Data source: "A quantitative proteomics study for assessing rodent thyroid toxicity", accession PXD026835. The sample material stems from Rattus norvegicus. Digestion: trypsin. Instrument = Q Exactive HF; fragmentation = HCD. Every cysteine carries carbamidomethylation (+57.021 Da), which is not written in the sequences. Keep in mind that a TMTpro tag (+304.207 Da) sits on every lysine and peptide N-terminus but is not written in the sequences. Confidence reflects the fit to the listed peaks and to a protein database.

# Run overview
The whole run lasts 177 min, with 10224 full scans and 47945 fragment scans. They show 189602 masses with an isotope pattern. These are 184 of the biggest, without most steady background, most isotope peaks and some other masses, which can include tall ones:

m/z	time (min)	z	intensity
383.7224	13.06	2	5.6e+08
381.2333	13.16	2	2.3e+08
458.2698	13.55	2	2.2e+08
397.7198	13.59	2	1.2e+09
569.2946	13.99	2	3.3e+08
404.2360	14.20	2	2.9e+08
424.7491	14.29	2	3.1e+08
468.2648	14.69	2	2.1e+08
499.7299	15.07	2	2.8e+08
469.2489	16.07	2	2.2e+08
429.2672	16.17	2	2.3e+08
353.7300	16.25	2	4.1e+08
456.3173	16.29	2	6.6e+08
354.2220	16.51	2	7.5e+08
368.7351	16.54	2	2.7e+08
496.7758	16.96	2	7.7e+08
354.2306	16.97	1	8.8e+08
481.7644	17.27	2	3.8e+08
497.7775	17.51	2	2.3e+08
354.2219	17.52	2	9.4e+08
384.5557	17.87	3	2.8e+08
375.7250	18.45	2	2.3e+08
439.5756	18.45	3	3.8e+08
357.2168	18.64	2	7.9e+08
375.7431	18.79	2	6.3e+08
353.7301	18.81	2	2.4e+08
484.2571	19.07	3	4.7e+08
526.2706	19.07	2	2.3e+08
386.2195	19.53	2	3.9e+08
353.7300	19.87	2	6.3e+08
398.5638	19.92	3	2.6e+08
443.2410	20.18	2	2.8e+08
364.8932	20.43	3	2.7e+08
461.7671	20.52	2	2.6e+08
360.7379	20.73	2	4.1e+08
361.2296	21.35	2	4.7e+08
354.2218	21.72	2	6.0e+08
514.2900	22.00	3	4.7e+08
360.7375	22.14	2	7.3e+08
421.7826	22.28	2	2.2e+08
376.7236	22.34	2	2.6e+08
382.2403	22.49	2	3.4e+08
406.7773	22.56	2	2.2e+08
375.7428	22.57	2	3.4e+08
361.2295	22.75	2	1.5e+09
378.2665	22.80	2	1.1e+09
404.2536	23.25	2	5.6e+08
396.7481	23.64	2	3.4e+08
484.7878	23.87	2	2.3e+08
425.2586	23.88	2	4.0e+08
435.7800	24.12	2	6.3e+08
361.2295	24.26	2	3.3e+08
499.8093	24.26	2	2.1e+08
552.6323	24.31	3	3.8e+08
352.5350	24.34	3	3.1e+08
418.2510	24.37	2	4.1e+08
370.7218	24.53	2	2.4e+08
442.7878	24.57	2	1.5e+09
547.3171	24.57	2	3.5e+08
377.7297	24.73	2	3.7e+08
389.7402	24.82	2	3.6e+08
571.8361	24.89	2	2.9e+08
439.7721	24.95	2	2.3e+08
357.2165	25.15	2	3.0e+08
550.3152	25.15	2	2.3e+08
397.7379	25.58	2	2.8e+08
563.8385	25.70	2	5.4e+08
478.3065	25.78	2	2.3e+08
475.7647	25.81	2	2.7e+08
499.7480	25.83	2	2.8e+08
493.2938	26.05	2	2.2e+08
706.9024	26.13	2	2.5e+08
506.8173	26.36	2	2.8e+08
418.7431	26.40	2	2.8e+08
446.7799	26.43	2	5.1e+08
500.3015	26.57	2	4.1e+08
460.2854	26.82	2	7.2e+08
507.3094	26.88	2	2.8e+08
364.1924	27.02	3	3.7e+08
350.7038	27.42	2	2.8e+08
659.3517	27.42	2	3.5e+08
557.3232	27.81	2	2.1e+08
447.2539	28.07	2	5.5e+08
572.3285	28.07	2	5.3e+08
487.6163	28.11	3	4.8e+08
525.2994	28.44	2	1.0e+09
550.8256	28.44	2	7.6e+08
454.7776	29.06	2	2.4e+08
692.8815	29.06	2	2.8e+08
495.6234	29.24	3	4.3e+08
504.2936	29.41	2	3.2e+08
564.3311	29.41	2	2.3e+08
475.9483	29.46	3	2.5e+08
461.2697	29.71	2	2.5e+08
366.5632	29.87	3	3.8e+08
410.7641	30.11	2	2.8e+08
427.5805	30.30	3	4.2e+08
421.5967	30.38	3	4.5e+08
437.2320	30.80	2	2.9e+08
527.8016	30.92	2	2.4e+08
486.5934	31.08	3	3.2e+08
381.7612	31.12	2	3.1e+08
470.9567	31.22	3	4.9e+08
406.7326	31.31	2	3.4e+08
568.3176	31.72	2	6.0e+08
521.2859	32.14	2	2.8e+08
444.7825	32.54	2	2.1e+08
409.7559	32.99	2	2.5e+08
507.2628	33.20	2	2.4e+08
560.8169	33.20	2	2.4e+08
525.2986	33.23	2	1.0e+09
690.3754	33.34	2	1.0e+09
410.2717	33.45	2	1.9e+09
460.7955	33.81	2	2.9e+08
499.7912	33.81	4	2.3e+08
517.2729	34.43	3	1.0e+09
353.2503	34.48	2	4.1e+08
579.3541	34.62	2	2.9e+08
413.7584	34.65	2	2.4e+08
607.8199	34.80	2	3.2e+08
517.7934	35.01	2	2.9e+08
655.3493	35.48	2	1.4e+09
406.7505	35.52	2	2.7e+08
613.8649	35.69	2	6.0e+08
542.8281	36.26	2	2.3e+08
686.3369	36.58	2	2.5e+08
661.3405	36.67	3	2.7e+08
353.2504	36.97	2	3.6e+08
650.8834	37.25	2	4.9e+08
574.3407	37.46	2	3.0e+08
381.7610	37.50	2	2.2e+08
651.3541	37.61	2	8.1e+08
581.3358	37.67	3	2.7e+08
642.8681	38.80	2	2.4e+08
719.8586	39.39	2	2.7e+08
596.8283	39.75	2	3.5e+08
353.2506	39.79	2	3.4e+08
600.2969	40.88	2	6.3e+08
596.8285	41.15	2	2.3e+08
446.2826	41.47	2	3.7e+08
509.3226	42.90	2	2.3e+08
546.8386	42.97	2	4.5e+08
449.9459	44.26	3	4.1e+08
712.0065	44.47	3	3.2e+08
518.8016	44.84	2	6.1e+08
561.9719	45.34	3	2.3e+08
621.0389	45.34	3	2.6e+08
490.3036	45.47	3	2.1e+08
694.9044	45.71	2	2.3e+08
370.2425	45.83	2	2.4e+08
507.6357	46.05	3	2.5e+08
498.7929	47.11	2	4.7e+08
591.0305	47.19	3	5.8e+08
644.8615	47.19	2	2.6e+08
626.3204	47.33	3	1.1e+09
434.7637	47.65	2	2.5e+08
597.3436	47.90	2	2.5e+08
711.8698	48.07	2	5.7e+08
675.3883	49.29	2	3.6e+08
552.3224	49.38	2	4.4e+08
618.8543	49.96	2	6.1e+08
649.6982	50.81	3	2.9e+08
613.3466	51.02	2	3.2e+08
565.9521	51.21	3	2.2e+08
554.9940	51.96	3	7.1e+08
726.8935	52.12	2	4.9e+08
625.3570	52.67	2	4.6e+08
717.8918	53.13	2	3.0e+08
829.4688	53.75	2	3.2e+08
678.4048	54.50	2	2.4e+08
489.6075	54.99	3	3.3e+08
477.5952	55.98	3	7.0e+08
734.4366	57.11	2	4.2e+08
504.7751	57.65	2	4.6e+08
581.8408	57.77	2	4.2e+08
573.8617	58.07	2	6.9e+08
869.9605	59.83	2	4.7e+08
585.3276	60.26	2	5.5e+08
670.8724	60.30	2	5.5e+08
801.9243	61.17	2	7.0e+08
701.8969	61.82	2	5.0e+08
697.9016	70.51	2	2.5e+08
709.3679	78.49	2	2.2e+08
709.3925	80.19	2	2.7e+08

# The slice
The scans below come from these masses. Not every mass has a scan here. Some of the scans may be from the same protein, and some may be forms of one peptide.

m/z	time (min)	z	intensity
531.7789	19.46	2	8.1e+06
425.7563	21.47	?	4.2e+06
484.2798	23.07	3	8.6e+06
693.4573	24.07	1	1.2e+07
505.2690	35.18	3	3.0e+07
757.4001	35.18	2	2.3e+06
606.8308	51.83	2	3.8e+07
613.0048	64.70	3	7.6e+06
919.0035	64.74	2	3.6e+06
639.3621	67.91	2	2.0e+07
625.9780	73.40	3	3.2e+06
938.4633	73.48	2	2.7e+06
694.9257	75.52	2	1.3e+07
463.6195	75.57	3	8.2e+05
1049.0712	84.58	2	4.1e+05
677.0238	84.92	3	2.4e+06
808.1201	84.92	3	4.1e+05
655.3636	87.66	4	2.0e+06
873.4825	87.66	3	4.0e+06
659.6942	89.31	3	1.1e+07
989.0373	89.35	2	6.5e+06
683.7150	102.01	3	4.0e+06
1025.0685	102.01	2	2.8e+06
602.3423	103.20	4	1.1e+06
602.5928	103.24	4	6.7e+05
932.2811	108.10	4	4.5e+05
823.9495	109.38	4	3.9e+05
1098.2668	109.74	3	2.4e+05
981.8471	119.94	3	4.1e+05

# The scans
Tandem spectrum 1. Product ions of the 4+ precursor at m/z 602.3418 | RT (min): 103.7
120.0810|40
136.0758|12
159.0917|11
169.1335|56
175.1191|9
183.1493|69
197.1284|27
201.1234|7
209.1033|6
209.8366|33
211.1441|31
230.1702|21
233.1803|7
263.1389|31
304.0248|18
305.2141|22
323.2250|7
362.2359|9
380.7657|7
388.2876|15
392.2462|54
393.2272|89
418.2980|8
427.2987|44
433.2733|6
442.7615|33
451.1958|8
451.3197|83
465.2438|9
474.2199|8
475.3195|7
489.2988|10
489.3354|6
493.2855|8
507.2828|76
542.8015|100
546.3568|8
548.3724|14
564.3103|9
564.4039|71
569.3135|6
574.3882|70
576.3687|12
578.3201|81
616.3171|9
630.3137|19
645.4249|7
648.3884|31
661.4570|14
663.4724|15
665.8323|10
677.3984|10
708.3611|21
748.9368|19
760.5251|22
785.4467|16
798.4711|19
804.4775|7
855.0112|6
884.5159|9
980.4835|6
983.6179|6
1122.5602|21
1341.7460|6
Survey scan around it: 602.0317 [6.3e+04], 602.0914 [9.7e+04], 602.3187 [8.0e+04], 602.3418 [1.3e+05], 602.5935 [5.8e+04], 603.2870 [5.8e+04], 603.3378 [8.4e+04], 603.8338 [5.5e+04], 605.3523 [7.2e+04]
Top hit: ITEHVEAAMEMVPVLK via the M+1 peak
Match probability: 99%
Peak identities: 169.13 internal-VP-CO, 197.13 internal-VP, 305.21 whole tag, 380.77 y4++, 393.23 b4++, 418.30 b1+, 442.76 b5++, 451.32 y1+, 507.28 b6++, 542.80 b7++, 564.40 y2+, 569.31 b8-H2O++, 578.32 b8++, 648.39 b3+, 663.47 y3+, 708.36 b10++, 760.53 y4+, 785.45 b4+, 884.52 b5+

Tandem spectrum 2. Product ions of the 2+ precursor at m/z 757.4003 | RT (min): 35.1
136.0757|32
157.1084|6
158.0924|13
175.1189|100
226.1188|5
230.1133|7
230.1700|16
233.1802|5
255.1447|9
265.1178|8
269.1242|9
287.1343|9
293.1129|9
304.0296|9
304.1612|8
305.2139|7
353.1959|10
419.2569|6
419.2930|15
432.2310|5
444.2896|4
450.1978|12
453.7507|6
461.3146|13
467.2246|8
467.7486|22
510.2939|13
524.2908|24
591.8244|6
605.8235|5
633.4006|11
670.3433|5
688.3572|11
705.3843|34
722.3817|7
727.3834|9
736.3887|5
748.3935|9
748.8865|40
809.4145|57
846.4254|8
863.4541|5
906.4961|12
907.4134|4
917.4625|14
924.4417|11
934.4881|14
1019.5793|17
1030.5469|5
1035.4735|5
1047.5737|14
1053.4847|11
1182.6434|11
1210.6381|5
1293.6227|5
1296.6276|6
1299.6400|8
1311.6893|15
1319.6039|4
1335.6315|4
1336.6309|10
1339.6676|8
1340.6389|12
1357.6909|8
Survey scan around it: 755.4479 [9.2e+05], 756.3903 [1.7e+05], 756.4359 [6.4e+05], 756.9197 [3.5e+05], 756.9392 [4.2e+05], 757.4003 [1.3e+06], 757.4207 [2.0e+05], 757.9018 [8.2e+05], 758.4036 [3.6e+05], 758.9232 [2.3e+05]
Top hit: REDSAALYER
Match probability: 99%
Peak identities: 136.08 imm(Y), 157.11 y1-H2O+, 158.09 y1-NH3+, 175.12 y1+, 230.11 internal-SAA, 265.12 internal-YE-CO, 287.13 y2-NH3+, 293.11 internal-YE, 304.16 y2+, 305.21 whole tag, 432.23 b5++, 450.20 y3-NH3+, 461.31 b1+, 467.22 y3+, 467.75 b6++, 524.29 b7++, 605.82 b8++, 670.34 b9++, 688.36 b3-NH3+, 705.38 b3+, 722.38 y6+, 748.39 prec-H2O++, 748.89 prec-NH3++, 809.41 y7+, 846.43 b5-NH3+, 863.45 b5+, 906.50 a6+, 907.41 y8-NH3+, 917.46 b6-NH3+, 924.44 y8+, 934.49 b6+, 1019.58 a7+, 1030.55 b7-NH3+, 1035.47 y9-H2O+, 1047.57 b7+, 1053.48 y9+, 1182.64 a8+, 1210.64 b8+

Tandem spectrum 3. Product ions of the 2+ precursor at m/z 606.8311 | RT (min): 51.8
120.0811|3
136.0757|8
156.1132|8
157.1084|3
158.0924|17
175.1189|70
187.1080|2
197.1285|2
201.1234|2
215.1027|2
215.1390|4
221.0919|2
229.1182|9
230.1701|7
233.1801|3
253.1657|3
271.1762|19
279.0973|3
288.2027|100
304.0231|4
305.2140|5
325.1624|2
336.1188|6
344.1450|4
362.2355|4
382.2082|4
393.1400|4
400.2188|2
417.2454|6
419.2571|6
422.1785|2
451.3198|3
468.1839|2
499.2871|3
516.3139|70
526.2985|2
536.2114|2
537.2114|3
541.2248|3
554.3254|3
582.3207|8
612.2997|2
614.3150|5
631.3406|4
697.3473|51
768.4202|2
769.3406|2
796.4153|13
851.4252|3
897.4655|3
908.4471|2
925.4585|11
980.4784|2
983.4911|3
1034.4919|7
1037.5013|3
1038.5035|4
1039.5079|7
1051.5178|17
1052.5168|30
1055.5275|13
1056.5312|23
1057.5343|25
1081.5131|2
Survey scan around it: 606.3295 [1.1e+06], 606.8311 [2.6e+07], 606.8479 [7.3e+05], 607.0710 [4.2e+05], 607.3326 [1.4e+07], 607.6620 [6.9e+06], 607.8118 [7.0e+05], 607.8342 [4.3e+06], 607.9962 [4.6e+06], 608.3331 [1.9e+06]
Top hit: GGYDVEIR
Match probability: 99%
Peak identities: 136.08 imm(Y), 157.11 y1-H2O+, 158.09 y1-NH3+, 175.12 y1+, 187.11 internal-DV-CO, 201.12 internal-VE-CO, 215.10 internal-DV, 221.09 internal-GY, 229.12 internal-VE, 271.18 y2-NH3+, 279.10 internal-YD, 288.20 y2+, 305.21 whole tag, 336.12 internal-GYD, 344.15 internal-DVE, 362.24 b1+, 400.22 y3-NH3+, 417.25 y3+, 419.26 b2+, 499.29 y4-NH3+, 516.31 y4+, 554.33 a3+, 582.32 b3+, 614.32 y5-NH3+, 631.34 y5+, 697.35 b4+, 768.42 a5+, 796.42 b5+, 851.43 y7+, 897.47 a6+, 925.46 b6+

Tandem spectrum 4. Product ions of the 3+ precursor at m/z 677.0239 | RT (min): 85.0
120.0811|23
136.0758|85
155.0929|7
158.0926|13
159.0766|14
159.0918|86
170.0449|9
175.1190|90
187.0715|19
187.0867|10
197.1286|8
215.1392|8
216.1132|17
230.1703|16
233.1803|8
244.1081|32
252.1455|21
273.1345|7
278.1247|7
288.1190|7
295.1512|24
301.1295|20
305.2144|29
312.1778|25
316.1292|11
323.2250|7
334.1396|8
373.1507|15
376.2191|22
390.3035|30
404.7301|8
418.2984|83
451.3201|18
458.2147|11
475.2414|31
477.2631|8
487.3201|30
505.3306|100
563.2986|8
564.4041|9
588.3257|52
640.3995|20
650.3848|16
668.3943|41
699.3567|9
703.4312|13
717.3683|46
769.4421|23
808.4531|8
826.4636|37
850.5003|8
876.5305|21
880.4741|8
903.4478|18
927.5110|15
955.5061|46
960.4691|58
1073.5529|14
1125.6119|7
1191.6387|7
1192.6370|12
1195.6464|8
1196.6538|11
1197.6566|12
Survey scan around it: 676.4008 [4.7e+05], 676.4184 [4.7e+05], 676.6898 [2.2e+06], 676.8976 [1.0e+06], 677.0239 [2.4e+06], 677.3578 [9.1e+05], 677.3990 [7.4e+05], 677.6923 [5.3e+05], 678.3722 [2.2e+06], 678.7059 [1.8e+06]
Top hit: ISYTGELGWELYHR via the M+1 peak
Match probability: 99%
Peak identities: 136.08 imm(Y), 158.09 y1-NH3+, 159.08 internal-TG, 159.09 imm(W), 175.12 y1+, 187.07 internal-GE, 216.11 internal-GW-CO, 244.11 internal-GW, 273.13 internal-YH-CO, 288.12 internal-TGE, 295.15 y2-NH3+, 301.13 internal-YH, 305.21 whole tag, 312.18 y2+, 316.13 internal-WE, 373.15 internal-GWE, 390.30 a1+, 418.30 b1+, 458.21 y3-NH3+, 475.24 y3+, 487.32 b2-H2O+, 505.33 b2+, 588.33 y4+, 640.40 a3+, 650.38 b3-H2O+, 668.39 b3+, 699.36 y5-H2O+, 717.37 y5+, 769.44 b4+, 808.45 b5-H2O+, 826.46 b5+, 903.45 y6+, 927.51 a6+, 955.51 b6+, 960.47 y7+, 1073.55 y8+, 1125.61 b8+

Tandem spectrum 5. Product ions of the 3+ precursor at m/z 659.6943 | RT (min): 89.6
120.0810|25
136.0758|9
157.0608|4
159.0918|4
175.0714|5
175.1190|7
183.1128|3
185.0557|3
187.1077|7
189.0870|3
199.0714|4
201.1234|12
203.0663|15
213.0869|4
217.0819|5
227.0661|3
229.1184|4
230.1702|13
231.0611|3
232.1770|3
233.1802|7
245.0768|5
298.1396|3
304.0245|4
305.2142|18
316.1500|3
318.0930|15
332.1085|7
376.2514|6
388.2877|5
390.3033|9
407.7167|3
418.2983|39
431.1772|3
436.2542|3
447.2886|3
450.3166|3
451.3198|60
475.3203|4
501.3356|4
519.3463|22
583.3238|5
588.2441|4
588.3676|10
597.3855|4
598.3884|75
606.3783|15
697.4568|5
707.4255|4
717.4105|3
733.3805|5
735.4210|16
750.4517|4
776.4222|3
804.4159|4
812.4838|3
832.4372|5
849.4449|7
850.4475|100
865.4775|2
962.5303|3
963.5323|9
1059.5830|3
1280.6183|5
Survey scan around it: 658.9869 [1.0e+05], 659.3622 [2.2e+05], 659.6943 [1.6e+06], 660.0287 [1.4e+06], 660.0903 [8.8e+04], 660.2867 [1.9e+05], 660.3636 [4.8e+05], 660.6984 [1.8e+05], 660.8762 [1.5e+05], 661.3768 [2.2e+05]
Top hit: LTSEDLSDDVFK
Match probability: 99%
Peak identities: 120.08 imm(F), 175.07 internal-SD-CO, 183.11 internal-LS-H2O, 185.06 internal-SD-H2O, 189.09 internal-TS, 199.07 internal-SE-H2O, 201.12 internal-LS, 203.07 internal-SD, 217.08 internal-SE, 227.07 internal-ED-H2O, 229.12 internal-DL, 231.06 internal-DD, 245.08 internal-ED, 298.14 internal-DLS-H2O, 305.21 whole tag, 316.15 internal-DLS, 318.09 internal-SDD, 332.11 internal-SED, 390.30 a1+, 418.30 b1+, 431.18 internal-DLSD, 451.32 y1+, 501.34 b2-H2O+, 519.35 b2+, 588.37 b3-H2O+, 598.39 y2+, 606.38 b3+, 697.46 y3+, 707.43 a4+, 717.41 b4-H2O+, 735.42 b4+, 812.48 y4+, 832.44 b5-H2O+, 850.45 b5+, 963.53 b6+, 1280.62 b9+

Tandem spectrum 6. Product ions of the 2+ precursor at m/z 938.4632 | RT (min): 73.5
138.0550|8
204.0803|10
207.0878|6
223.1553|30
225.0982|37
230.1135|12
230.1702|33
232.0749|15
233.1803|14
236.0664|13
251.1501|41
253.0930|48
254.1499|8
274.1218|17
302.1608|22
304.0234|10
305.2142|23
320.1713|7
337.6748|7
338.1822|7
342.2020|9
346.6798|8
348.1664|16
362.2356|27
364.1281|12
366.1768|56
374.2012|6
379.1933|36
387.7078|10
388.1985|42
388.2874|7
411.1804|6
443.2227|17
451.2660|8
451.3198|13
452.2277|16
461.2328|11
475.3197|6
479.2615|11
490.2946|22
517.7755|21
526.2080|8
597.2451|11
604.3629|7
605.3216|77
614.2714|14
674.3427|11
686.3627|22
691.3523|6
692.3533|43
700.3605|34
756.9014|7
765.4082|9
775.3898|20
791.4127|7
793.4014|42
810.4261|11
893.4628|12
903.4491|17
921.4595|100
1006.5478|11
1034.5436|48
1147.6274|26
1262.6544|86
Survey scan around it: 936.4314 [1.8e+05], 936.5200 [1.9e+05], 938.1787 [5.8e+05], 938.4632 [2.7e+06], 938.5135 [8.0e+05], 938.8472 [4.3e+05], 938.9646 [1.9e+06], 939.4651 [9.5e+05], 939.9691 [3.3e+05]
Top hit: GQDSTQLLDHLCAN
Match probability: 99%
Peak identities: 204.08 internal-CA-CO, 223.16 internal-HL-CO, 225.10 internal-DH-CO, 230.11 internal-TQ, 232.07 internal-CA, 251.15 internal-HL, 253.09 internal-DH, 274.12 internal-LC, 305.21 whole tag, 342.20 internal-LLD, 362.24 b1+, 364.13 y3+, 366.18 internal-LDH, 411.18 internal-HLC, 479.26 internal-LLDH, 490.29 b2+, 526.21 internal-DHLC, 597.25 y5-NH3+, 605.32 b3+, 614.27 y5+, 674.34 b4-H2O+, 691.35 b10-H2O++, 692.35 b4+, 700.36 b10++, 756.90 b11++, 765.41 a5+, 775.39 b5-H2O+, 793.40 b5+, 893.46 a6+, 903.45 b6-H2O+, 921.46 b6+, 1006.55 a7+, 1034.54 b7+, 1147.63 b8+, 1262.65 b9+

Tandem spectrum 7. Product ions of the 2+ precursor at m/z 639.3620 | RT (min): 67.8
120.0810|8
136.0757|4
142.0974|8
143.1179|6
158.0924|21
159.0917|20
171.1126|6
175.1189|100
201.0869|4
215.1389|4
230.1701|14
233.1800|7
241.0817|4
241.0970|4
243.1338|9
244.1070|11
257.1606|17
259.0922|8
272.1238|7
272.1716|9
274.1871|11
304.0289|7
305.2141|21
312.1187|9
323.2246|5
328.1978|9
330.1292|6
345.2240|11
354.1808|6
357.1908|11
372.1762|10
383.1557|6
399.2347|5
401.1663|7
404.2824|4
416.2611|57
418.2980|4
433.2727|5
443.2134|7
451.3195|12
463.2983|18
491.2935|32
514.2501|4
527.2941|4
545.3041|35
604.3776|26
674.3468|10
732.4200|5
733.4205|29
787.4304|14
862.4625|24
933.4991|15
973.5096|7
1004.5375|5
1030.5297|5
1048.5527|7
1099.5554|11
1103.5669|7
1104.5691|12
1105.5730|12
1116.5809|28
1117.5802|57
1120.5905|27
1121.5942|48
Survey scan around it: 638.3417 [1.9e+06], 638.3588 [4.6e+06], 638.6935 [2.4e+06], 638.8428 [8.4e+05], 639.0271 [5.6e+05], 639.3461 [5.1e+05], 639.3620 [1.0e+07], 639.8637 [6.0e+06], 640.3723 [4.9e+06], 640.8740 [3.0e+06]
Top hit: WIEEAAVR
Match probability: 99%
Peak identities: 143.12 internal-AV-CO, 158.09 y1-NH3+, 159.09 imm(W), 171.11 internal-AV, 175.12 y1+, 201.09 internal-EA, 215.14 internal-IE-CO, 241.08 internal-EE-H2O, 243.13 internal-IE, 257.16 y2-NH3+, 259.09 internal-EE, 272.12 internal-EAA, 274.19 y2+, 305.21 whole tag, 312.12 internal-EEA-H2O, 328.20 y3-NH3+, 330.13 internal-EEA, 345.22 y3+, 372.18 internal-IEE, 399.23 y4-NH3+, 401.17 internal-EEAA, 416.26 y4+, 443.21 internal-IEEA, 463.30 a1+, 491.29 b1+, 527.29 y5-H2O+, 545.30 y5+, 604.38 b2+, 674.35 y6+, 733.42 b3+, 787.43 y7+, 862.46 b4+, 933.50 b5+, 1004.54 b6+

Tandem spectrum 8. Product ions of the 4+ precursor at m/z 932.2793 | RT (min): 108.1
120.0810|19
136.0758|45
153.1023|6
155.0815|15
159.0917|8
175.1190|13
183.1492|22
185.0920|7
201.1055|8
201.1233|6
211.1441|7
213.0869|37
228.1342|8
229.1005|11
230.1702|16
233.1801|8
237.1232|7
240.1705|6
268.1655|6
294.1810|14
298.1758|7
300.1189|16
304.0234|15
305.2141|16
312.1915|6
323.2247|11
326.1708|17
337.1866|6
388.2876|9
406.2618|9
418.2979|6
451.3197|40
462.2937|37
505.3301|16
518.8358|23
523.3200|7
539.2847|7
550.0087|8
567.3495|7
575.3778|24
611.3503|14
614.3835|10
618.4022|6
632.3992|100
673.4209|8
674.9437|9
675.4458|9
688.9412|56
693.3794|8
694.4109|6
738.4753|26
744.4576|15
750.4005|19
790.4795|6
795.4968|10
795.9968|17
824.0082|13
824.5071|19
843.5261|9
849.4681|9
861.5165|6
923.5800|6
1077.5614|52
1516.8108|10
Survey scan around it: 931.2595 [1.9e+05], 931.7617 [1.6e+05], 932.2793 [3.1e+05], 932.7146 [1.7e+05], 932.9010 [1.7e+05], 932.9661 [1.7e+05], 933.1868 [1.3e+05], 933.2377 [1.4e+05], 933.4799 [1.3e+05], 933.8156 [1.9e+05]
Top hit: KADIINIVNGPITYSPDILPMVGPHQGVR via the M+3 peak
Match probability: 80%
Could also be: KADIINIVN[Deamidated]GPITYSPDILPMVGPHQGVR via the M+2 peak (10%)
Peak identities (first sequence): 136.08 imm(Y), 155.08 internal-GP, 175.12 y1+, 183.15 internal-PI-CO, 185.09 internal-SP, 201.11 internal-PM-CO, 211.14 internal-PI, 213.09 internal-PD, 228.13 internal-IN, 229.10 internal-PM, 268.17 internal-GPI, 294.18 internal-PIT-H2O, 300.12 internal-SPD, 305.21 whole tag, 312.19 internal-PIT, 326.17 internal-PDI, 462.29 b3++, 518.84 b4++, 539.28 y10++, 575.38 b5++, 632.40 b6++, 688.94 b7++, 693.38 y6+, 738.48 b8++, 750.40 y7+, 795.50 b9++, 796.00 b9++ isotope, 824.01 b10++, 824.51 b10++ isotope, 849.47 y8+, 923.58 b3+, 1077.56 y10+

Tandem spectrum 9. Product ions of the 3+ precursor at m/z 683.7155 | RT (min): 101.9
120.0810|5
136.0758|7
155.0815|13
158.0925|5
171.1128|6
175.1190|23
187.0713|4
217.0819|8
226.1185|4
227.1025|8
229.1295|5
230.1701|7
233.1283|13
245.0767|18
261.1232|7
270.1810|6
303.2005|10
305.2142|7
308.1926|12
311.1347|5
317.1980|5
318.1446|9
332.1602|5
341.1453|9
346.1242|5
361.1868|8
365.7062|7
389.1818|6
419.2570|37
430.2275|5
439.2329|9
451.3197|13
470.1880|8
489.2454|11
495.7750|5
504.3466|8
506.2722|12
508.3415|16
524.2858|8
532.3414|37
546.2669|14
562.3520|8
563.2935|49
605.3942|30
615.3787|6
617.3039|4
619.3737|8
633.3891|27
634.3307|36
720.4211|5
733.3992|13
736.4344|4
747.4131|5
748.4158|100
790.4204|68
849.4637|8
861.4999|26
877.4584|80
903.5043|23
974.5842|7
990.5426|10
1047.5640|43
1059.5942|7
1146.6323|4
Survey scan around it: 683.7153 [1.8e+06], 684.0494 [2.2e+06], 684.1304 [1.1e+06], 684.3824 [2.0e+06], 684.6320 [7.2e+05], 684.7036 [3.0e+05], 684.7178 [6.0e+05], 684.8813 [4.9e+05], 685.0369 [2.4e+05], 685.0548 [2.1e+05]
Top hit: NITDELGVLGVAGPYAR
Match probability: 99%
Peak identities: 136.08 imm(Y), 155.08 internal-GP, 158.09 y1-NH3+, 171.11 internal-LG, 175.12 y1+, 217.08 internal-TD, 226.12 internal-AGP, 229.13 y2-NH3+, 233.13 internal-PY-CO, 245.08 internal-DE, 261.12 internal-PY, 270.18 internal-LGV, 305.21 whole tag, 318.14 internal-GPY, 332.16 internal-PYA, 346.12 internal-TDE, 389.18 internal-AGPY, 419.26 b1+, 489.25 y4-NH3+, 504.35 a2+, 506.27 y4+, 532.34 b2+, 546.27 y5-NH3+, 563.29 y5+, 605.39 a3+, 615.38 b3-H2O+, 617.30 y6-NH3+, 633.39 b3+, 634.33 y6+, 720.42 a4+, 733.40 y7+, 748.42 b4+, 790.42 y8+, 849.46 a5+, 877.46 b5+, 903.50 y9+, 990.54 b6+, 1047.56 b7+, 1059.59 y11+, 1146.63 b8+
Further peaks fit a co-eluting peptide: SGLGELILPENEPGSSIMPGK, 4+, precursor 684.13. Ions: 451.32 y1+, 508.34 y2+, 562.35 b3+, 619.37 b4+, 736.43 y4+, 861.50 b6+, 974.58 b7+

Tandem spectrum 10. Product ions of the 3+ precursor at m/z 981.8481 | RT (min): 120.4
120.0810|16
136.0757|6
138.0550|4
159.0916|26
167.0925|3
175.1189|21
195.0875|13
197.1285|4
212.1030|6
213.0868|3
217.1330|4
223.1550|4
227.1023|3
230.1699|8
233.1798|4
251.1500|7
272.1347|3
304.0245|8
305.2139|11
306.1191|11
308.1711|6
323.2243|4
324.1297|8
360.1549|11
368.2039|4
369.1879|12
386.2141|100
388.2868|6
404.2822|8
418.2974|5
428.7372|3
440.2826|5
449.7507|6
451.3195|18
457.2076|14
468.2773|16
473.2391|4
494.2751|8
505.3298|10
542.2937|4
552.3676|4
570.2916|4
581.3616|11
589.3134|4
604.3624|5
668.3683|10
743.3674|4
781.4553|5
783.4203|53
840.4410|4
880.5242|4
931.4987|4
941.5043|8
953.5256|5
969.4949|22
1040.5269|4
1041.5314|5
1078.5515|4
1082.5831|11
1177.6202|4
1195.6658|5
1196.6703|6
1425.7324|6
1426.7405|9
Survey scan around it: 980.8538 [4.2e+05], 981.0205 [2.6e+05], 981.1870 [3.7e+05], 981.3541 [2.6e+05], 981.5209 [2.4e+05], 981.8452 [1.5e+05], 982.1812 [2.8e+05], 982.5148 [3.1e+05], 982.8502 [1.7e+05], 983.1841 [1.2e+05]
Top hit: YLSDWILHGEPPFDLIELDPNR
Match probability: 99%
Peak identities: 120.08 imm(F), 136.08 imm(Y), 159.09 imm(W), 167.09 internal-HG-CO, 175.12 y1+, 195.09 internal-HG, 212.10 internal-PN, 213.09 internal-DP, 223.16 internal-LH-CO, 227.10 internal-EP, 251.15 internal-LH, 272.13 y2-NH3+, 305.21 whole tag, 306.12 internal-HGE-H2O, 308.17 internal-LHG, 324.13 internal-HGE, 360.15 internal-PFD, 368.20 y3-H2O+, 369.19 y3-NH3+, 386.21 y3+, 440.28 a1+, 457.21 internal-PPFD, 468.28 b1+, 473.24 internal-PFDL, 570.29 internal-PPFDL, 581.36 b2+, 743.37 y6+, 783.42 b4+, 941.50 a5+, 969.49 b5+, 1082.58 b6+, 1195.67 b7+, 1196.67 b7+ isotope, 1425.73 y12+, 1426.74 y12+ isotope

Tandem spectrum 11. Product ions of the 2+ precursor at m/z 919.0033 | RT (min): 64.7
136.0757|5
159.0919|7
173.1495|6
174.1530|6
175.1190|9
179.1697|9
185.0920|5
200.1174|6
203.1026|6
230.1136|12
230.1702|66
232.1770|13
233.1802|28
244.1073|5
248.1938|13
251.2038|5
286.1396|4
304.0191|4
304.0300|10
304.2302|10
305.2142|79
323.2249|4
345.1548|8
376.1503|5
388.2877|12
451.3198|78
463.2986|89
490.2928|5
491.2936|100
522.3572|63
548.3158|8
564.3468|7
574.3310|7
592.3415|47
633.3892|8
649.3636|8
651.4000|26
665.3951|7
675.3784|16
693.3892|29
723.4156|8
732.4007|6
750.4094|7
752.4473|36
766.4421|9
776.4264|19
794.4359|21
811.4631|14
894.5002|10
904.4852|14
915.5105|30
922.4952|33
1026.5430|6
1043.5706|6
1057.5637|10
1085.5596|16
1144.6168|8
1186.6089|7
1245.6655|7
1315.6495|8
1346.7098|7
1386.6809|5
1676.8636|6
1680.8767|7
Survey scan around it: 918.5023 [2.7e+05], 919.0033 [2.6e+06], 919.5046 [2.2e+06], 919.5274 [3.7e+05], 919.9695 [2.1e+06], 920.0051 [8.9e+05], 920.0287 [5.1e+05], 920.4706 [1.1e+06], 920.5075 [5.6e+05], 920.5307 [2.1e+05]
Top hit: WTTTQYTEAK
Match probability: 99%
Peak identities: 136.08 imm(Y), 159.09 imm(W), 185.09 internal-TT-H2O, 203.10 internal-TT, 230.11 internal-TQ, 305.21 whole tag, 451.32 y1+, 463.30 a1+, 491.29 b1+, 522.36 y2+, 564.35 a2+, 574.33 b2-H2O+, 592.34 b2+, 633.39 y3-H2O+, 651.40 y3+, 665.40 a3+, 675.38 b3-H2O+, 693.39 b3+, 752.45 y4+, 766.44 a4+, 776.43 b4-H2O+, 794.44 b4+, 894.50 a5+, 904.49 b5-H2O+, 915.51 y5+, 922.50 b5+, 1026.54 y6-NH3+, 1043.57 y6+, 1057.56 a6+, 1085.56 b6+, 1144.62 y7+, 1186.61 b7+, 1245.67 y8+, 1315.65 b8+, 1346.71 y9+, 1386.68 b9+

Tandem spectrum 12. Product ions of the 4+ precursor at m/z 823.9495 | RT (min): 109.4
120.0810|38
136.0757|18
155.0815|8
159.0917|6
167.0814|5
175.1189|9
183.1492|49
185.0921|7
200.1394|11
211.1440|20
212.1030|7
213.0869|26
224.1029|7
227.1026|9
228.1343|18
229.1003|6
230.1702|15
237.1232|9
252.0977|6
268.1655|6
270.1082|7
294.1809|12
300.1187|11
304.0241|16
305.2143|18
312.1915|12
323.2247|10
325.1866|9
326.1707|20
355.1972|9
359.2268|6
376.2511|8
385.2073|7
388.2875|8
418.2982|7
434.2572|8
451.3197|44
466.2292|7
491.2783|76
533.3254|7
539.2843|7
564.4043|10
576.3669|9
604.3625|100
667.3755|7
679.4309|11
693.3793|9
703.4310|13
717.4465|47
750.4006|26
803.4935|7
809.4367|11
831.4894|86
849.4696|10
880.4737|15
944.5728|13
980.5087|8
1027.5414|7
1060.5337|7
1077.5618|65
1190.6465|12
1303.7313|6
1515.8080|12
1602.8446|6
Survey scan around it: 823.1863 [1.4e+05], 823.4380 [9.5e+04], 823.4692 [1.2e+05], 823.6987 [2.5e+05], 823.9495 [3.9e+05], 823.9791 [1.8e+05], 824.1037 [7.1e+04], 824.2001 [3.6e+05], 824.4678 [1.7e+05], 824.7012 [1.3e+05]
Top hit: ADIINIVN[Deamidated]GPITYSPDILPMVGPHQGVR via the M+1 peak
Match probability: 90%
Peak identities: 136.08 imm(Y), 155.08 internal-GP, 167.08 internal-SP-H2O, 175.12 y1+, 183.15 internal-PI-CO, 185.09 internal-SP, 200.14 internal-IN-CO, 211.14 internal-PI, 213.09 internal-PD, 228.13 internal-IN, 229.10 internal-PM, 268.17 internal-GPI, 270.11 internal-N[Deamidated]GP, 294.18 internal-PIT-H2O, 300.12 internal-SPD, 305.21 whole tag, 312.19 internal-PIT, 326.17 internal-PDI, 376.25 b1+, 385.21 internal-IVN[Deamidated]G, 491.28 b2+, 539.28 y10++, 576.37 a3+, 604.36 b3+, 693.38 y6+, 717.45 b4+, 750.40 y7+, 803.49 a5+, 831.49 b5+, 849.47 y8+, 944.57 b6+, 980.51 y9+, 1060.53 y10-NH3+, 1077.56 y10+, 1190.65 y11+, 1303.73 y12+, 1515.81 y14+, 1602.84 y15+

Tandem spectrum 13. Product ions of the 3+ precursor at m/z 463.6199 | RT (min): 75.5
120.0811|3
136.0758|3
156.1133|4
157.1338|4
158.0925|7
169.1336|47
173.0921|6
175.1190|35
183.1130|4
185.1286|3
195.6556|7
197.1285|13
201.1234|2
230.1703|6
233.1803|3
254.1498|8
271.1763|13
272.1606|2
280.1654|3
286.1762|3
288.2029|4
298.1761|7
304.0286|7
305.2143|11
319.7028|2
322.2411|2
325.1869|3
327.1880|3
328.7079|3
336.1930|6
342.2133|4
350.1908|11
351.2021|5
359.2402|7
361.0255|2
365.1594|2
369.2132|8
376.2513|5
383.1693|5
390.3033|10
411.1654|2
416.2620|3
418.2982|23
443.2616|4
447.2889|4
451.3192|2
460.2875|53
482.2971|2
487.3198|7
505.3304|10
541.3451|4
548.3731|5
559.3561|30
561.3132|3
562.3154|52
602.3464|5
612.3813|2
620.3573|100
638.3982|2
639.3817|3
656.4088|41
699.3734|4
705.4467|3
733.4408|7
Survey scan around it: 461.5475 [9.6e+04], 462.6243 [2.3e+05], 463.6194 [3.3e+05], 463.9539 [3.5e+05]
Top hit: ISDIPVTAIR
Match probability: 99%
Peak identities: 157.13 internal-AI-CO, 158.09 y1-NH3+, 169.13 internal-PV-CO, 173.09 internal-TA, 175.12 y1+, 183.11 internal-VT-H2O, 185.13 internal-AI, 197.13 internal-PV, 201.12 internal-VT, 254.15 internal-VTA-H2O, 271.18 y2-NH3+, 272.16 internal-VTA, 280.17 internal-PVT-H2O, 286.18 internal-TAI, 288.20 y2+, 298.18 internal-PVT, 305.21 whole tag, 319.70 y6-H2O++, 328.71 y6++, 342.21 y3-NH3+, 359.24 y3+, 369.21 internal-PVTA, 390.30 a1+, 418.30 b1+, 443.26 y4-NH3+, 460.29 y4+, 482.30 internal-PVTAI, 487.32 b2-H2O+, 505.33 b2+, 541.35 y5-H2O+, 559.36 y5+, 602.35 b3-H2O+, 620.36 b3+, 638.40 y6-H2O+, 639.38 y6-NH3+, 656.41 y6+, 705.45 a4+, 733.44 b4+

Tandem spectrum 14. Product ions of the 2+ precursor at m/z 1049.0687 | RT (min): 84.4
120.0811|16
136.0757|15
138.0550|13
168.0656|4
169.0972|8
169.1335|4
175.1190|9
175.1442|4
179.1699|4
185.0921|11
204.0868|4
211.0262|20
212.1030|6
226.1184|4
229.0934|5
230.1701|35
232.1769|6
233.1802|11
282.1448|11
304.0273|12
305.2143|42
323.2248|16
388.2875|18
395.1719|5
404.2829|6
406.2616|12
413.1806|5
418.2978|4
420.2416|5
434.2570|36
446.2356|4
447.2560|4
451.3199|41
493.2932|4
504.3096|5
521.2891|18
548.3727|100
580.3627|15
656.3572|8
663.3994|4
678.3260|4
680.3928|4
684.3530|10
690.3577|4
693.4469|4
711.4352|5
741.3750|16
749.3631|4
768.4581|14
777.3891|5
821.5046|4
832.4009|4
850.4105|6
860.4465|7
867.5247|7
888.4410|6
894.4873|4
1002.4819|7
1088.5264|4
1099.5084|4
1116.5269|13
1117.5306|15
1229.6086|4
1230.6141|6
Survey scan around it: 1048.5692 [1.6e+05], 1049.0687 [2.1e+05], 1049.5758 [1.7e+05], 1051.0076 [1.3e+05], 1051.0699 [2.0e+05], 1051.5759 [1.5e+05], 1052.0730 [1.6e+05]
Top hit: ESYGFNNIVGYPK via the M+1 peak
Match probability: 99%
Peak identities: 120.08 imm(F), 136.08 imm(Y), 229.09 internal-NN, 305.21 whole tag, 406.26 a1+, 434.26 b1+, 451.32 y1+, 493.29 a2+, 521.29 b2+, 548.37 y2+, 656.36 a3+, 684.35 b3+, 711.44 y3+, 741.38 b4+, 768.46 y4+, 860.45 a5+, 867.52 y5+, 888.44 b5+, 1002.48 b6+, 1088.53 a7+, 1099.51 b7-NH3+, 1116.53 b7+, 1117.53 b7+ isotope, 1229.61 b8+, 1230.61 b8+ isotope

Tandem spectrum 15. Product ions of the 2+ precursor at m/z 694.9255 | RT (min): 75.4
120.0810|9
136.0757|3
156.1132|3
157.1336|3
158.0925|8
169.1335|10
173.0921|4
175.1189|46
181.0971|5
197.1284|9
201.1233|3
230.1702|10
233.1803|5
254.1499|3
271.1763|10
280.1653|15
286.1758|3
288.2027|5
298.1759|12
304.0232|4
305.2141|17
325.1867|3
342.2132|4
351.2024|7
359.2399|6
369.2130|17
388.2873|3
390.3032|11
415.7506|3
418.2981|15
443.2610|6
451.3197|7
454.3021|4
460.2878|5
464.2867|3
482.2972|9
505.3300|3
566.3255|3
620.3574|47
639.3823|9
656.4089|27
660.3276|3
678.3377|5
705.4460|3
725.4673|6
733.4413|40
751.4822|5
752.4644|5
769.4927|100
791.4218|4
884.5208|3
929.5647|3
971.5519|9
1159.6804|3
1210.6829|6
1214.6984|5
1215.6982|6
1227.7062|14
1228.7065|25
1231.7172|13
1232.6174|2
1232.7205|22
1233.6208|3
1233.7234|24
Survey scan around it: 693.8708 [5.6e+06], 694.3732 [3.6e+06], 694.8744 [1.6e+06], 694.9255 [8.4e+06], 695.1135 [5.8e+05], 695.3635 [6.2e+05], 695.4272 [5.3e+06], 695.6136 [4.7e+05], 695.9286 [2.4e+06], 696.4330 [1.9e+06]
Same neutral mass as scan 13, at another charge and at about the same time. Recurring here: that scan's b2+, b3+, b4+, y1+, y2+, y3+, y4+ and y6+.
Top hit: ISDIPVTAIR
Match probability: 99%
Peak identities: 158.09 y1-NH3+, 169.13 internal-PV-CO, 173.09 internal-TA, 175.12 y1+, 197.13 internal-PV, 201.12 internal-VT, 271.18 y2-NH3+, 280.17 internal-PVT-H2O, 286.18 internal-TAI, 288.20 y2+, 298.18 internal-PVT, 305.21 whole tag, 342.21 y3-NH3+, 359.24 y3+, 369.21 internal-PVTA, 390.30 a1+, 418.30 b1+, 443.26 y4-NH3+, 460.29 y4+, 482.30 internal-PVTAI, 505.33 b2+, 620.36 b3+, 639.38 y6-NH3+, 656.41 y6+, 705.45 a4+, 733.44 b4+, 751.48 y7-H2O+, 752.46 y7-NH3+, 769.49 y7+, 884.52 y8+, 929.56 b6+, 971.55 y9+

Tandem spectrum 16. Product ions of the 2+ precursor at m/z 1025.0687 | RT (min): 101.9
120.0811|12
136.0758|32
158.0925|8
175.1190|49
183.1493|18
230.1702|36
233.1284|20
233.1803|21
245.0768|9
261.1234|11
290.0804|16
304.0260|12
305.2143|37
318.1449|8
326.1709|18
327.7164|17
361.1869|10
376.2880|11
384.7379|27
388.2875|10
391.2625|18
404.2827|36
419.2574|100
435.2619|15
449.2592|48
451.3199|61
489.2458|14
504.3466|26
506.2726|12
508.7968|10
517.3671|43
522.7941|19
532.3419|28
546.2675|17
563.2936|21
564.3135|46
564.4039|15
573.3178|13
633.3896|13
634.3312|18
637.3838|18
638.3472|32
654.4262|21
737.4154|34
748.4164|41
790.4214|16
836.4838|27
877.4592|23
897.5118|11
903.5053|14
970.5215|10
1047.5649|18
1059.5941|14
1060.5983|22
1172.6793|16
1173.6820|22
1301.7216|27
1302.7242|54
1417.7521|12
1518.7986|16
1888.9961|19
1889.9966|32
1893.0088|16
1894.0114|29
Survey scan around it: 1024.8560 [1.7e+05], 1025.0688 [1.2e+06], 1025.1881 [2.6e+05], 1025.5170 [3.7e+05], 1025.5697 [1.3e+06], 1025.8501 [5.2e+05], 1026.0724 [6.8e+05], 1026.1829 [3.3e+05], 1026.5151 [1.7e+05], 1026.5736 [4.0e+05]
Same neutral mass as scan 9, in a different charge state and at about the same time. Shared peaks include that scan's b7+, y1+, y4+, y5+, y6+, y8+, y9+ and y11+.
Top hit: NITDELGVLGVAGPYAR
Match probability: 99%
Peak identities: 136.08 imm(Y), 158.09 y1-NH3+, 175.12 y1+, 305.21 whole tag, 318.14 internal-GPY, 391.26 a1+, 419.26 b1+, 489.25 y4-NH3+, 504.35 a2+, 506.27 y4+, 532.34 b2+, 546.27 y5-NH3+, 563.29 y5+, 633.39 b3+, 634.33 y6+, 748.42 b4+, 790.42 y8+, 877.46 b5+, 903.51 y9+, 1047.56 b7+, 1059.59 y11+, 1172.68 y12+, 1173.68 y12+ isotope, 1301.72 y13+
Further peaks fit a co-eluting peptide: VIHNEFTLGEECELETMTGEK, 3+, precursor 1025.52. Ions: 451.32 y1+, 517.37 b2+, 637.38 y3+, 654.43 b3+, 897.51 b5+, 970.52 y6+

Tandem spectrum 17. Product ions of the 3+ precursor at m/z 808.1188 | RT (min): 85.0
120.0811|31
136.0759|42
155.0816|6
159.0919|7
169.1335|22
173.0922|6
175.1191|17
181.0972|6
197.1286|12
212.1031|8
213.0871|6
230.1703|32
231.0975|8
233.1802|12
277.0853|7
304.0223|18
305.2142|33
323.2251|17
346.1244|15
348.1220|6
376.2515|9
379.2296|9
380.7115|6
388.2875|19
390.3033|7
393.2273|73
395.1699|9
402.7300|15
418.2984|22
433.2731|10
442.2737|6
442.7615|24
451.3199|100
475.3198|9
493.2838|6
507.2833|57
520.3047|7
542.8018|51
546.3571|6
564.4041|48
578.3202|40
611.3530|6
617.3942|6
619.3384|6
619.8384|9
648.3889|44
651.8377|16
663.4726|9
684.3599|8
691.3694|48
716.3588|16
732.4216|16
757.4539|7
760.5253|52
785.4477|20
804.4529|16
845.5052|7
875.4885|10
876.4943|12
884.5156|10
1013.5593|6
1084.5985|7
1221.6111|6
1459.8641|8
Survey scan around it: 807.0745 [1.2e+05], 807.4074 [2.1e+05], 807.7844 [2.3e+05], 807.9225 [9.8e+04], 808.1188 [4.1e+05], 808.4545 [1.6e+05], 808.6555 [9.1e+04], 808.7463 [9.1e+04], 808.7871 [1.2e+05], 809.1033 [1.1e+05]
Top hit: ITEHVEAAM[Oxidation]EMVPVLK via the M+1 peak
Match probability: 99%
Peak identities: 169.13 internal-VP-CO, 197.13 internal-VP, 213.09 internal-TE-H2O, 231.10 internal-TE, 277.09 internal-M[Oxidation]E, 305.21 whole tag, 348.12 internal-AM[Oxidation]E, 390.30 a1+, 393.23 b4++, 418.30 b1+, 442.76 b5++, 451.32 y1+, 507.28 b6++, 542.80 b7++, 564.40 y2+, 578.32 b8++, 648.39 b3+, 651.84 b9++, 663.47 y3+, 716.36 b10++, 757.45 a4+, 760.53 y4+, 785.45 b4+, 884.52 b5+, 1013.56 b6+, 1084.60 b7+

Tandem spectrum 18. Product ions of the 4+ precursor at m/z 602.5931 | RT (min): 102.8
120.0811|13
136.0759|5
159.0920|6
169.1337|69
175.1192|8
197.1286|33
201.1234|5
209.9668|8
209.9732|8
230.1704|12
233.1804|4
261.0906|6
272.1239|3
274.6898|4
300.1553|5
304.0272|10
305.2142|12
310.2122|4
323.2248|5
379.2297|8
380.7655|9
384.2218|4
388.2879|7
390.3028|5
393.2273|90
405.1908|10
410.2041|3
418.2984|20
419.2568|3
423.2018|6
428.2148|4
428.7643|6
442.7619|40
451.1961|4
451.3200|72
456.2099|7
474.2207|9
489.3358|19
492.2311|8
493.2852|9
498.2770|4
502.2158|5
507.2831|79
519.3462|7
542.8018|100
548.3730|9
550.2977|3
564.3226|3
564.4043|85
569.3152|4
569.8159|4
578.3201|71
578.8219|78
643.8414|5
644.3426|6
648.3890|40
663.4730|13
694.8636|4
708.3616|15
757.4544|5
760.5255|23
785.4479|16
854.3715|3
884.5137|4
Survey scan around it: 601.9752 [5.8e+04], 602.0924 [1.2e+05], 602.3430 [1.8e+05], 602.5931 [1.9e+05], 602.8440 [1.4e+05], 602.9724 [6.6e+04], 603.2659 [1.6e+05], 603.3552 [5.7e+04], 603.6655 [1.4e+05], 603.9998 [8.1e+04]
Top hit: ITEHVEAAMEMVPVLK via the M+2 peak
Match probability: 99%
Peak identities: 169.13 internal-VP-CO, 197.13 internal-VP, 261.09 internal-ME, 272.12 internal-EAA, 300.16 internal-VEA, 305.21 whole tag, 310.21 internal-PVL, 380.77 y4++, 384.22 b4-H2O++, 390.30 a1+, 393.23 b4++, 418.30 b1+, 442.76 b5++, 451.32 y1+, 498.28 b6-H2O++, 507.28 b6++, 519.35 b2+, 542.80 b7++, 564.40 y2+, 569.32 b8-H2O++, 569.82 b8-H2O++ isotope, 578.32 b8++, 578.82 b8++ isotope, 643.84 b9++, 644.34 b9++ isotope, 648.39 b3+, 663.47 y3+, 708.36 b10++, 757.45 a4+, 760.53 y4+, 785.45 b4+, 884.51 b5+

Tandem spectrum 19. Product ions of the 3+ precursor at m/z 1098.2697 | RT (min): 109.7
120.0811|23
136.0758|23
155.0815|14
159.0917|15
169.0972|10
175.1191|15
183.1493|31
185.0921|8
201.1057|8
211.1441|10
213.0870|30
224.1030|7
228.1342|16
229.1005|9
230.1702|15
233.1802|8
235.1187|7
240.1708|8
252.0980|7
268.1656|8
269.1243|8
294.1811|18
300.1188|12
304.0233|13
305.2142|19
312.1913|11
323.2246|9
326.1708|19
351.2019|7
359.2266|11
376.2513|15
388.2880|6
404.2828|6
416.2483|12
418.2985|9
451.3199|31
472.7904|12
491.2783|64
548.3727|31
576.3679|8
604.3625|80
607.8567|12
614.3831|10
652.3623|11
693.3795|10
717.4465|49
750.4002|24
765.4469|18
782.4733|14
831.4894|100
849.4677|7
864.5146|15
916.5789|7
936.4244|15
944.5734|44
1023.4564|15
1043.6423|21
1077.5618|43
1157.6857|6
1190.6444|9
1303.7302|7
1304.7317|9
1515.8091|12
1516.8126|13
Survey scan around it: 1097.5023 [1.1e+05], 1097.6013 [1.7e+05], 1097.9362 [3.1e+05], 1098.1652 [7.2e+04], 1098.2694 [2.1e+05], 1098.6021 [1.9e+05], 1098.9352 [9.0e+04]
Top hit: ADIINIVNGPITYSPDILPMVGPHQGVR via the M+2 peak
Match probability: 99%
Peak identities: 136.08 imm(Y), 155.08 internal-GP, 175.12 y1+, 183.15 internal-PI-CO, 185.09 internal-SP, 201.11 internal-PM-CO, 211.14 internal-PI, 213.09 internal-PD, 228.13 internal-IN, 229.10 internal-PM, 235.12 internal-PH, 268.17 internal-GPI, 269.12 internal-NGP, 294.18 internal-PIT-H2O, 300.12 internal-SPD, 305.21 whole tag, 312.19 internal-PIT, 326.17 internal-PDI, 376.25 b1+, 491.28 b2+, 576.37 a3+, 604.36 b3+, 652.36 y12++, 693.38 y6+, 717.45 b4+, 750.40 y7+, 831.49 b5+, 849.47 y8+, 916.58 a6+, 944.57 b6+, 1043.64 b7+, 1077.56 y10+, 1157.69 b8+, 1190.64 y11+, 1303.73 y12+, 1304.73 y12+ isotope, 1515.81 y14+, 1516.81 y14+ isotope

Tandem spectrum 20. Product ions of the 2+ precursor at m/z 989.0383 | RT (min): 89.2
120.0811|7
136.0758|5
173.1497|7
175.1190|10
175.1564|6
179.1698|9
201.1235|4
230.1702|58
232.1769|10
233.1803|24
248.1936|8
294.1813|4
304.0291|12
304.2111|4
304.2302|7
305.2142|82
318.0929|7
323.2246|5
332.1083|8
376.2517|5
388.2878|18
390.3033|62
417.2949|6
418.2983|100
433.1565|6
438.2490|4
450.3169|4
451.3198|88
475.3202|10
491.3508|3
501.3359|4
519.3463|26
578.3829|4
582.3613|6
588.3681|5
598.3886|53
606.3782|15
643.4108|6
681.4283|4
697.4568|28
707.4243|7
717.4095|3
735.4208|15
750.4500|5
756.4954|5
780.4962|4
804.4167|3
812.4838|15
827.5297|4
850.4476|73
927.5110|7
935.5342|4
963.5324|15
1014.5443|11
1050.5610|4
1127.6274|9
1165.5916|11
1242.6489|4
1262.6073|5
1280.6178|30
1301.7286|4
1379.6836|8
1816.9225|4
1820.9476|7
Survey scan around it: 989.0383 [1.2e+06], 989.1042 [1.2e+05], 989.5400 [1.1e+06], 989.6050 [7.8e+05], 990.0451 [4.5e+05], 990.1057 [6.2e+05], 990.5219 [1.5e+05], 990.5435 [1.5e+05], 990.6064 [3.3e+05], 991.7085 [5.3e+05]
Same neutral mass as scan 5, at another charge and at about the same time. Recurring here: scan 5's b4+, b5+, b6+, b9+, y1+, y2+, y3+ and y4+.
Top hit: LTSEDLSDDVFK
Match probability: 99%
Peak identities: 120.08 imm(F), 201.12 internal-LS, 305.21 whole tag, 318.09 internal-SDD, 332.11 internal-SED, 390.30 a1+, 418.30 b1+, 433.16 internal-TSED, 451.32 y1+, 491.35 a2+, 501.34 b2-H2O+, 519.35 b2+, 578.38 a3+, 588.37 b3-H2O+, 598.39 y2+, 606.38 b3+, 697.46 y3+, 707.42 a4+, 717.41 b4-H2O+, 735.42 b4+, 812.48 y4+, 850.45 b5+, 927.51 y5+, 935.53 a6+, 963.53 b6+, 1014.54 y6+, 1050.56 b7+, 1127.63 y7+, 1165.59 b8+, 1242.65 y8+, 1262.61 b9-H2O+, 1280.62 b9+, 1379.68 b10+
Further peaks fit a co-eluting peptide: LGPALATGNVVVMK, 2+, precursor 989.60. Ions: 475.32 b2+, 582.36 y2+, 643.41 b4+, 681.43 y3+, 756.50 b5+, 780.50 y4+, 827.53 b6+

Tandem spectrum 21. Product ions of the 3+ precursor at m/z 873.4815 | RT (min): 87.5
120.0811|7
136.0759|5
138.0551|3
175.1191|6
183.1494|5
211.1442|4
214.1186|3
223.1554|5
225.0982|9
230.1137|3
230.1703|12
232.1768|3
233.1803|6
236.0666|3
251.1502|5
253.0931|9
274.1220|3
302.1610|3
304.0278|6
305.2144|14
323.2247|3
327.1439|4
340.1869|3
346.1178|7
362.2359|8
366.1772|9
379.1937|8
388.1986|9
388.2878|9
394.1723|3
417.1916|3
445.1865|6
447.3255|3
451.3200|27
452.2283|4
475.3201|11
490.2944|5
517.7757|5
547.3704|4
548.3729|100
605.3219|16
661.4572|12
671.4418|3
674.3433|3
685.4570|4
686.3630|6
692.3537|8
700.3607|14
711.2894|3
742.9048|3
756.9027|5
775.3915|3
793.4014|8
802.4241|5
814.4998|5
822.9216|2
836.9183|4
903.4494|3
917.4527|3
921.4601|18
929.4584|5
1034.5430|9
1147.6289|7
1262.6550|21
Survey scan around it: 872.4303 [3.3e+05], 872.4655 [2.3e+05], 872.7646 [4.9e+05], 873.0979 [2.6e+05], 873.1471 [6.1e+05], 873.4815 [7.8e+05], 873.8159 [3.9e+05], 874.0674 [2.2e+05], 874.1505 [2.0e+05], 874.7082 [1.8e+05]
Top hit: GQDSTQLLDHLCANVIPK via the M+1 peak
Match probability: 99%
Peak identities: 183.15 internal-IP-CO, 211.14 internal-IP, 214.12 internal-NV, 223.16 internal-HL-CO, 225.10 internal-DH-CO, 230.11 internal-TQ, 251.15 internal-HL, 253.09 internal-DH, 274.12 internal-LC, 305.21 whole tag, 346.12 internal-CAN, 362.24 b1+, 366.18 internal-LDH, 445.19 internal-CANV, 451.32 y1+, 490.29 b2+, 548.37 y2+, 605.32 b3+, 661.46 y3+, 674.34 b4-H2O+, 692.35 b4+, 700.36 b10++, 756.90 b11++, 775.39 b5-H2O+, 793.40 b5+, 836.92 b12++, 903.45 b6-H2O+, 921.46 b6+, 929.46 b14++, 1034.54 b7+, 1147.63 b8+, 1262.66 b9+

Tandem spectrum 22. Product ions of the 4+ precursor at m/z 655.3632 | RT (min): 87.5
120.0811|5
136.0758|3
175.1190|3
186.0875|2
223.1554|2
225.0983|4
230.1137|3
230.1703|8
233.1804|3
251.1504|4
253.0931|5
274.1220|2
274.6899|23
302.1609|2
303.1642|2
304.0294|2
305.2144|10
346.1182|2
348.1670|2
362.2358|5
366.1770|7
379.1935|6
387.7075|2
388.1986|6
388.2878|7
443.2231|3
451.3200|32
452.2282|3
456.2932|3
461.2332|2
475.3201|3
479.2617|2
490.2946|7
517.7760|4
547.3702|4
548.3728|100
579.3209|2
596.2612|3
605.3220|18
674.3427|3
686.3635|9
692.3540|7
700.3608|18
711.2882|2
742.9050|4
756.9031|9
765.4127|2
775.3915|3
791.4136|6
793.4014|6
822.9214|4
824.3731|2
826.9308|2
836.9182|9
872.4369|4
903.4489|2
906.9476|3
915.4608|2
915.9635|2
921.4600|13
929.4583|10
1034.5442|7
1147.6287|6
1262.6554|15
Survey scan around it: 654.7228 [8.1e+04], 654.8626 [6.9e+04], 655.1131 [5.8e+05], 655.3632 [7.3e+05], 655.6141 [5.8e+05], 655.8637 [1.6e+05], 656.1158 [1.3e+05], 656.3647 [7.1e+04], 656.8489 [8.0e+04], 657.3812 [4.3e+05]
Top hit: GQDSTQLLDHLCANVIPK via the M+1 peak
Match probability: 99%
Peak identities: 186.09 internal-AN, 223.16 internal-HL-CO, 225.10 internal-DH-CO, 230.11 internal-TQ, 251.15 internal-HL, 253.09 internal-DH, 274.12 internal-LC, 274.69 y2++, 305.21 whole tag, 346.12 internal-CAN, 362.24 b1+, 366.18 internal-LDH, 451.32 y1+, 479.26 internal-LLDH, 490.29 b2+, 548.37 y2+, 605.32 b3+, 674.34 b4-H2O+, 692.35 b4+, 700.36 b10++, 756.90 b11++, 775.39 b5-H2O+, 793.40 b5+, 836.92 b12++, 872.44 b13++, 903.45 b6-H2O+, 921.46 b6+, 929.46 b14++, 1034.54 b7+, 1147.63 b8+, 1262.66 b9+

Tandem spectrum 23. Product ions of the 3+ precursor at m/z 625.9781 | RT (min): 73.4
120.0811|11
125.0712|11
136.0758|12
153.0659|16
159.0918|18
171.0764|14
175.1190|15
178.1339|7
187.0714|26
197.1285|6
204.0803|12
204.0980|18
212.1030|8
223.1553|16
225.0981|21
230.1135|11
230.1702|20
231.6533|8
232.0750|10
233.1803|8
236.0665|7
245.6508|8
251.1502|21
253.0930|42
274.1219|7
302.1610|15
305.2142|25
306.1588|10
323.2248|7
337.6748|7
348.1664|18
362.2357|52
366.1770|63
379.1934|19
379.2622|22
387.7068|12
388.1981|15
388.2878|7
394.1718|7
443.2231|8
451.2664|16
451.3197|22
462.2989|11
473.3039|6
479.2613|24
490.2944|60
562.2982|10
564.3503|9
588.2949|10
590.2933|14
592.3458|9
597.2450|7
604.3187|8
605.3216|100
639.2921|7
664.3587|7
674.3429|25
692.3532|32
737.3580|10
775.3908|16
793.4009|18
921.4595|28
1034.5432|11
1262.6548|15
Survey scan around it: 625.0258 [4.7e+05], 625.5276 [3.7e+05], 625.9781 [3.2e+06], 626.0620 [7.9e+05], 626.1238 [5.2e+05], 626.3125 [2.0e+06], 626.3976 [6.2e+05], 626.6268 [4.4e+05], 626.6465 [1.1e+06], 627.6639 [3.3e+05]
Same neutral mass as scan 6, at another charge and at about the same time. Recurring here: scan 6's b1+, b2+, b3+, b4+, b5+, b6+, b7+ and b9+.
Top hit: GQDSTQLLDHLCAN
Match probability: 99%
Peak identities: 187.07 y2-NH3+, 204.10 y2+, 305.21 whole tag, 362.24 b1+, 366.18 internal-LDH, 462.30 a2+, 479.26 internal-LLDH, 490.29 b2+, 588.29 b3-NH3+, 597.25 y5-NH3+, 605.32 b3+, 664.36 a4+, 674.34 b4-H2O+, 692.35 b4+, 775.39 b5-H2O+, 793.40 b5+, 921.46 b6+, 1034.54 b7+, 1262.65 b9+

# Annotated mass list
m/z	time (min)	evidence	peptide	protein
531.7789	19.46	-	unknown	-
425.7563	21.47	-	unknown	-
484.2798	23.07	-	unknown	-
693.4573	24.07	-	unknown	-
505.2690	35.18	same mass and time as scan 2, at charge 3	REDSAALYER	Dmgdh
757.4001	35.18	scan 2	REDSAALYER	Dmgdh
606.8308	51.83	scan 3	GGYDVEIR	Dmgdh
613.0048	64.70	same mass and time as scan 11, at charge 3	WTTTQYTEAK	Dmgdh
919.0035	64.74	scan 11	WTTTQYTEAK	Dmgdh
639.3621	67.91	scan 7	WIEEAAVR	Dmgdh
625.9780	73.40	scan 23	GQDSTQLLDHLCAN	Dmgdh
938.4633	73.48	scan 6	GQDSTQLLDHLCAN	Dmgdh
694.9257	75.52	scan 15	ISDIPVTAIR	Dmgdh
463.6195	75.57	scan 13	ISDIPVTAIR	Dmgdh
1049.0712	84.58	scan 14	ESYGFNNIVGYPK via the M+1 peak	Dmgdh
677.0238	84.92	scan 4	ISYTGELGWELYHR via the M+1 peak	Dmgdh
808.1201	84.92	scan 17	ITEHVEAAM[Oxidation]EMVPVLK via the M+1 peak	Dmgdh
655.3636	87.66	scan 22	GQDSTQLLDHLCANVIPK via the M+1 peak	Dmgdh
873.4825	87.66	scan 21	GQDSTQLLDHLCANVIPK via the M+1 peak	Dmgdh
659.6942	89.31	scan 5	LTSEDLSDDVFK	Dmgdh
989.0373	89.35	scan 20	LTSEDLSDDVFK	Dmgdh
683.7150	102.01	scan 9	NITDELGVLGVAGPYAR	Dmgdh
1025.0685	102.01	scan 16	NITDELGVLGVAGPYAR	Dmgdh
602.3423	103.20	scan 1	ITEHVEAAMEMVPVLK via the M+1 peak	Dmgdh
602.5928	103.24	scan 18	ITEHVEAAMEMVPVLK via the M+2 peak	Dmgdh
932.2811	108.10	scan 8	KADIINIVNGPITYSPDILPMVGPHQGVR via the M+3 peak (uncertain)	Dmgdh
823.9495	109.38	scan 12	ADIINIVN[Deamidated]GPITYSPDILPMVGPHQGVR via the M+1 peak	Dmgdh
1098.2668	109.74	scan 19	ADIINIVNGPITYSPDILPMVGPHQGVR via the M+2 peak	Dmgdh
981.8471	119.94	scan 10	YLSDWILHGEPPFDLIELDPNR	Dmgdh

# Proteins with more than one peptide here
- Scans 1, 2, 3, 4, 5, 6, 7, 8, 9, 10, 11, 12, 13, 14, 15, 16, 17, 18, 19, 20, 21, 22 and 23: 15 peptides of Dimethylglycine dehydrogenase, mitochondrial (Dmgdh, Q63342). These scans cover residues 338-382, 403-424, 428-437, 440-452, 537-554, 599-631, 637-648 and 657-690 of its 857 residues.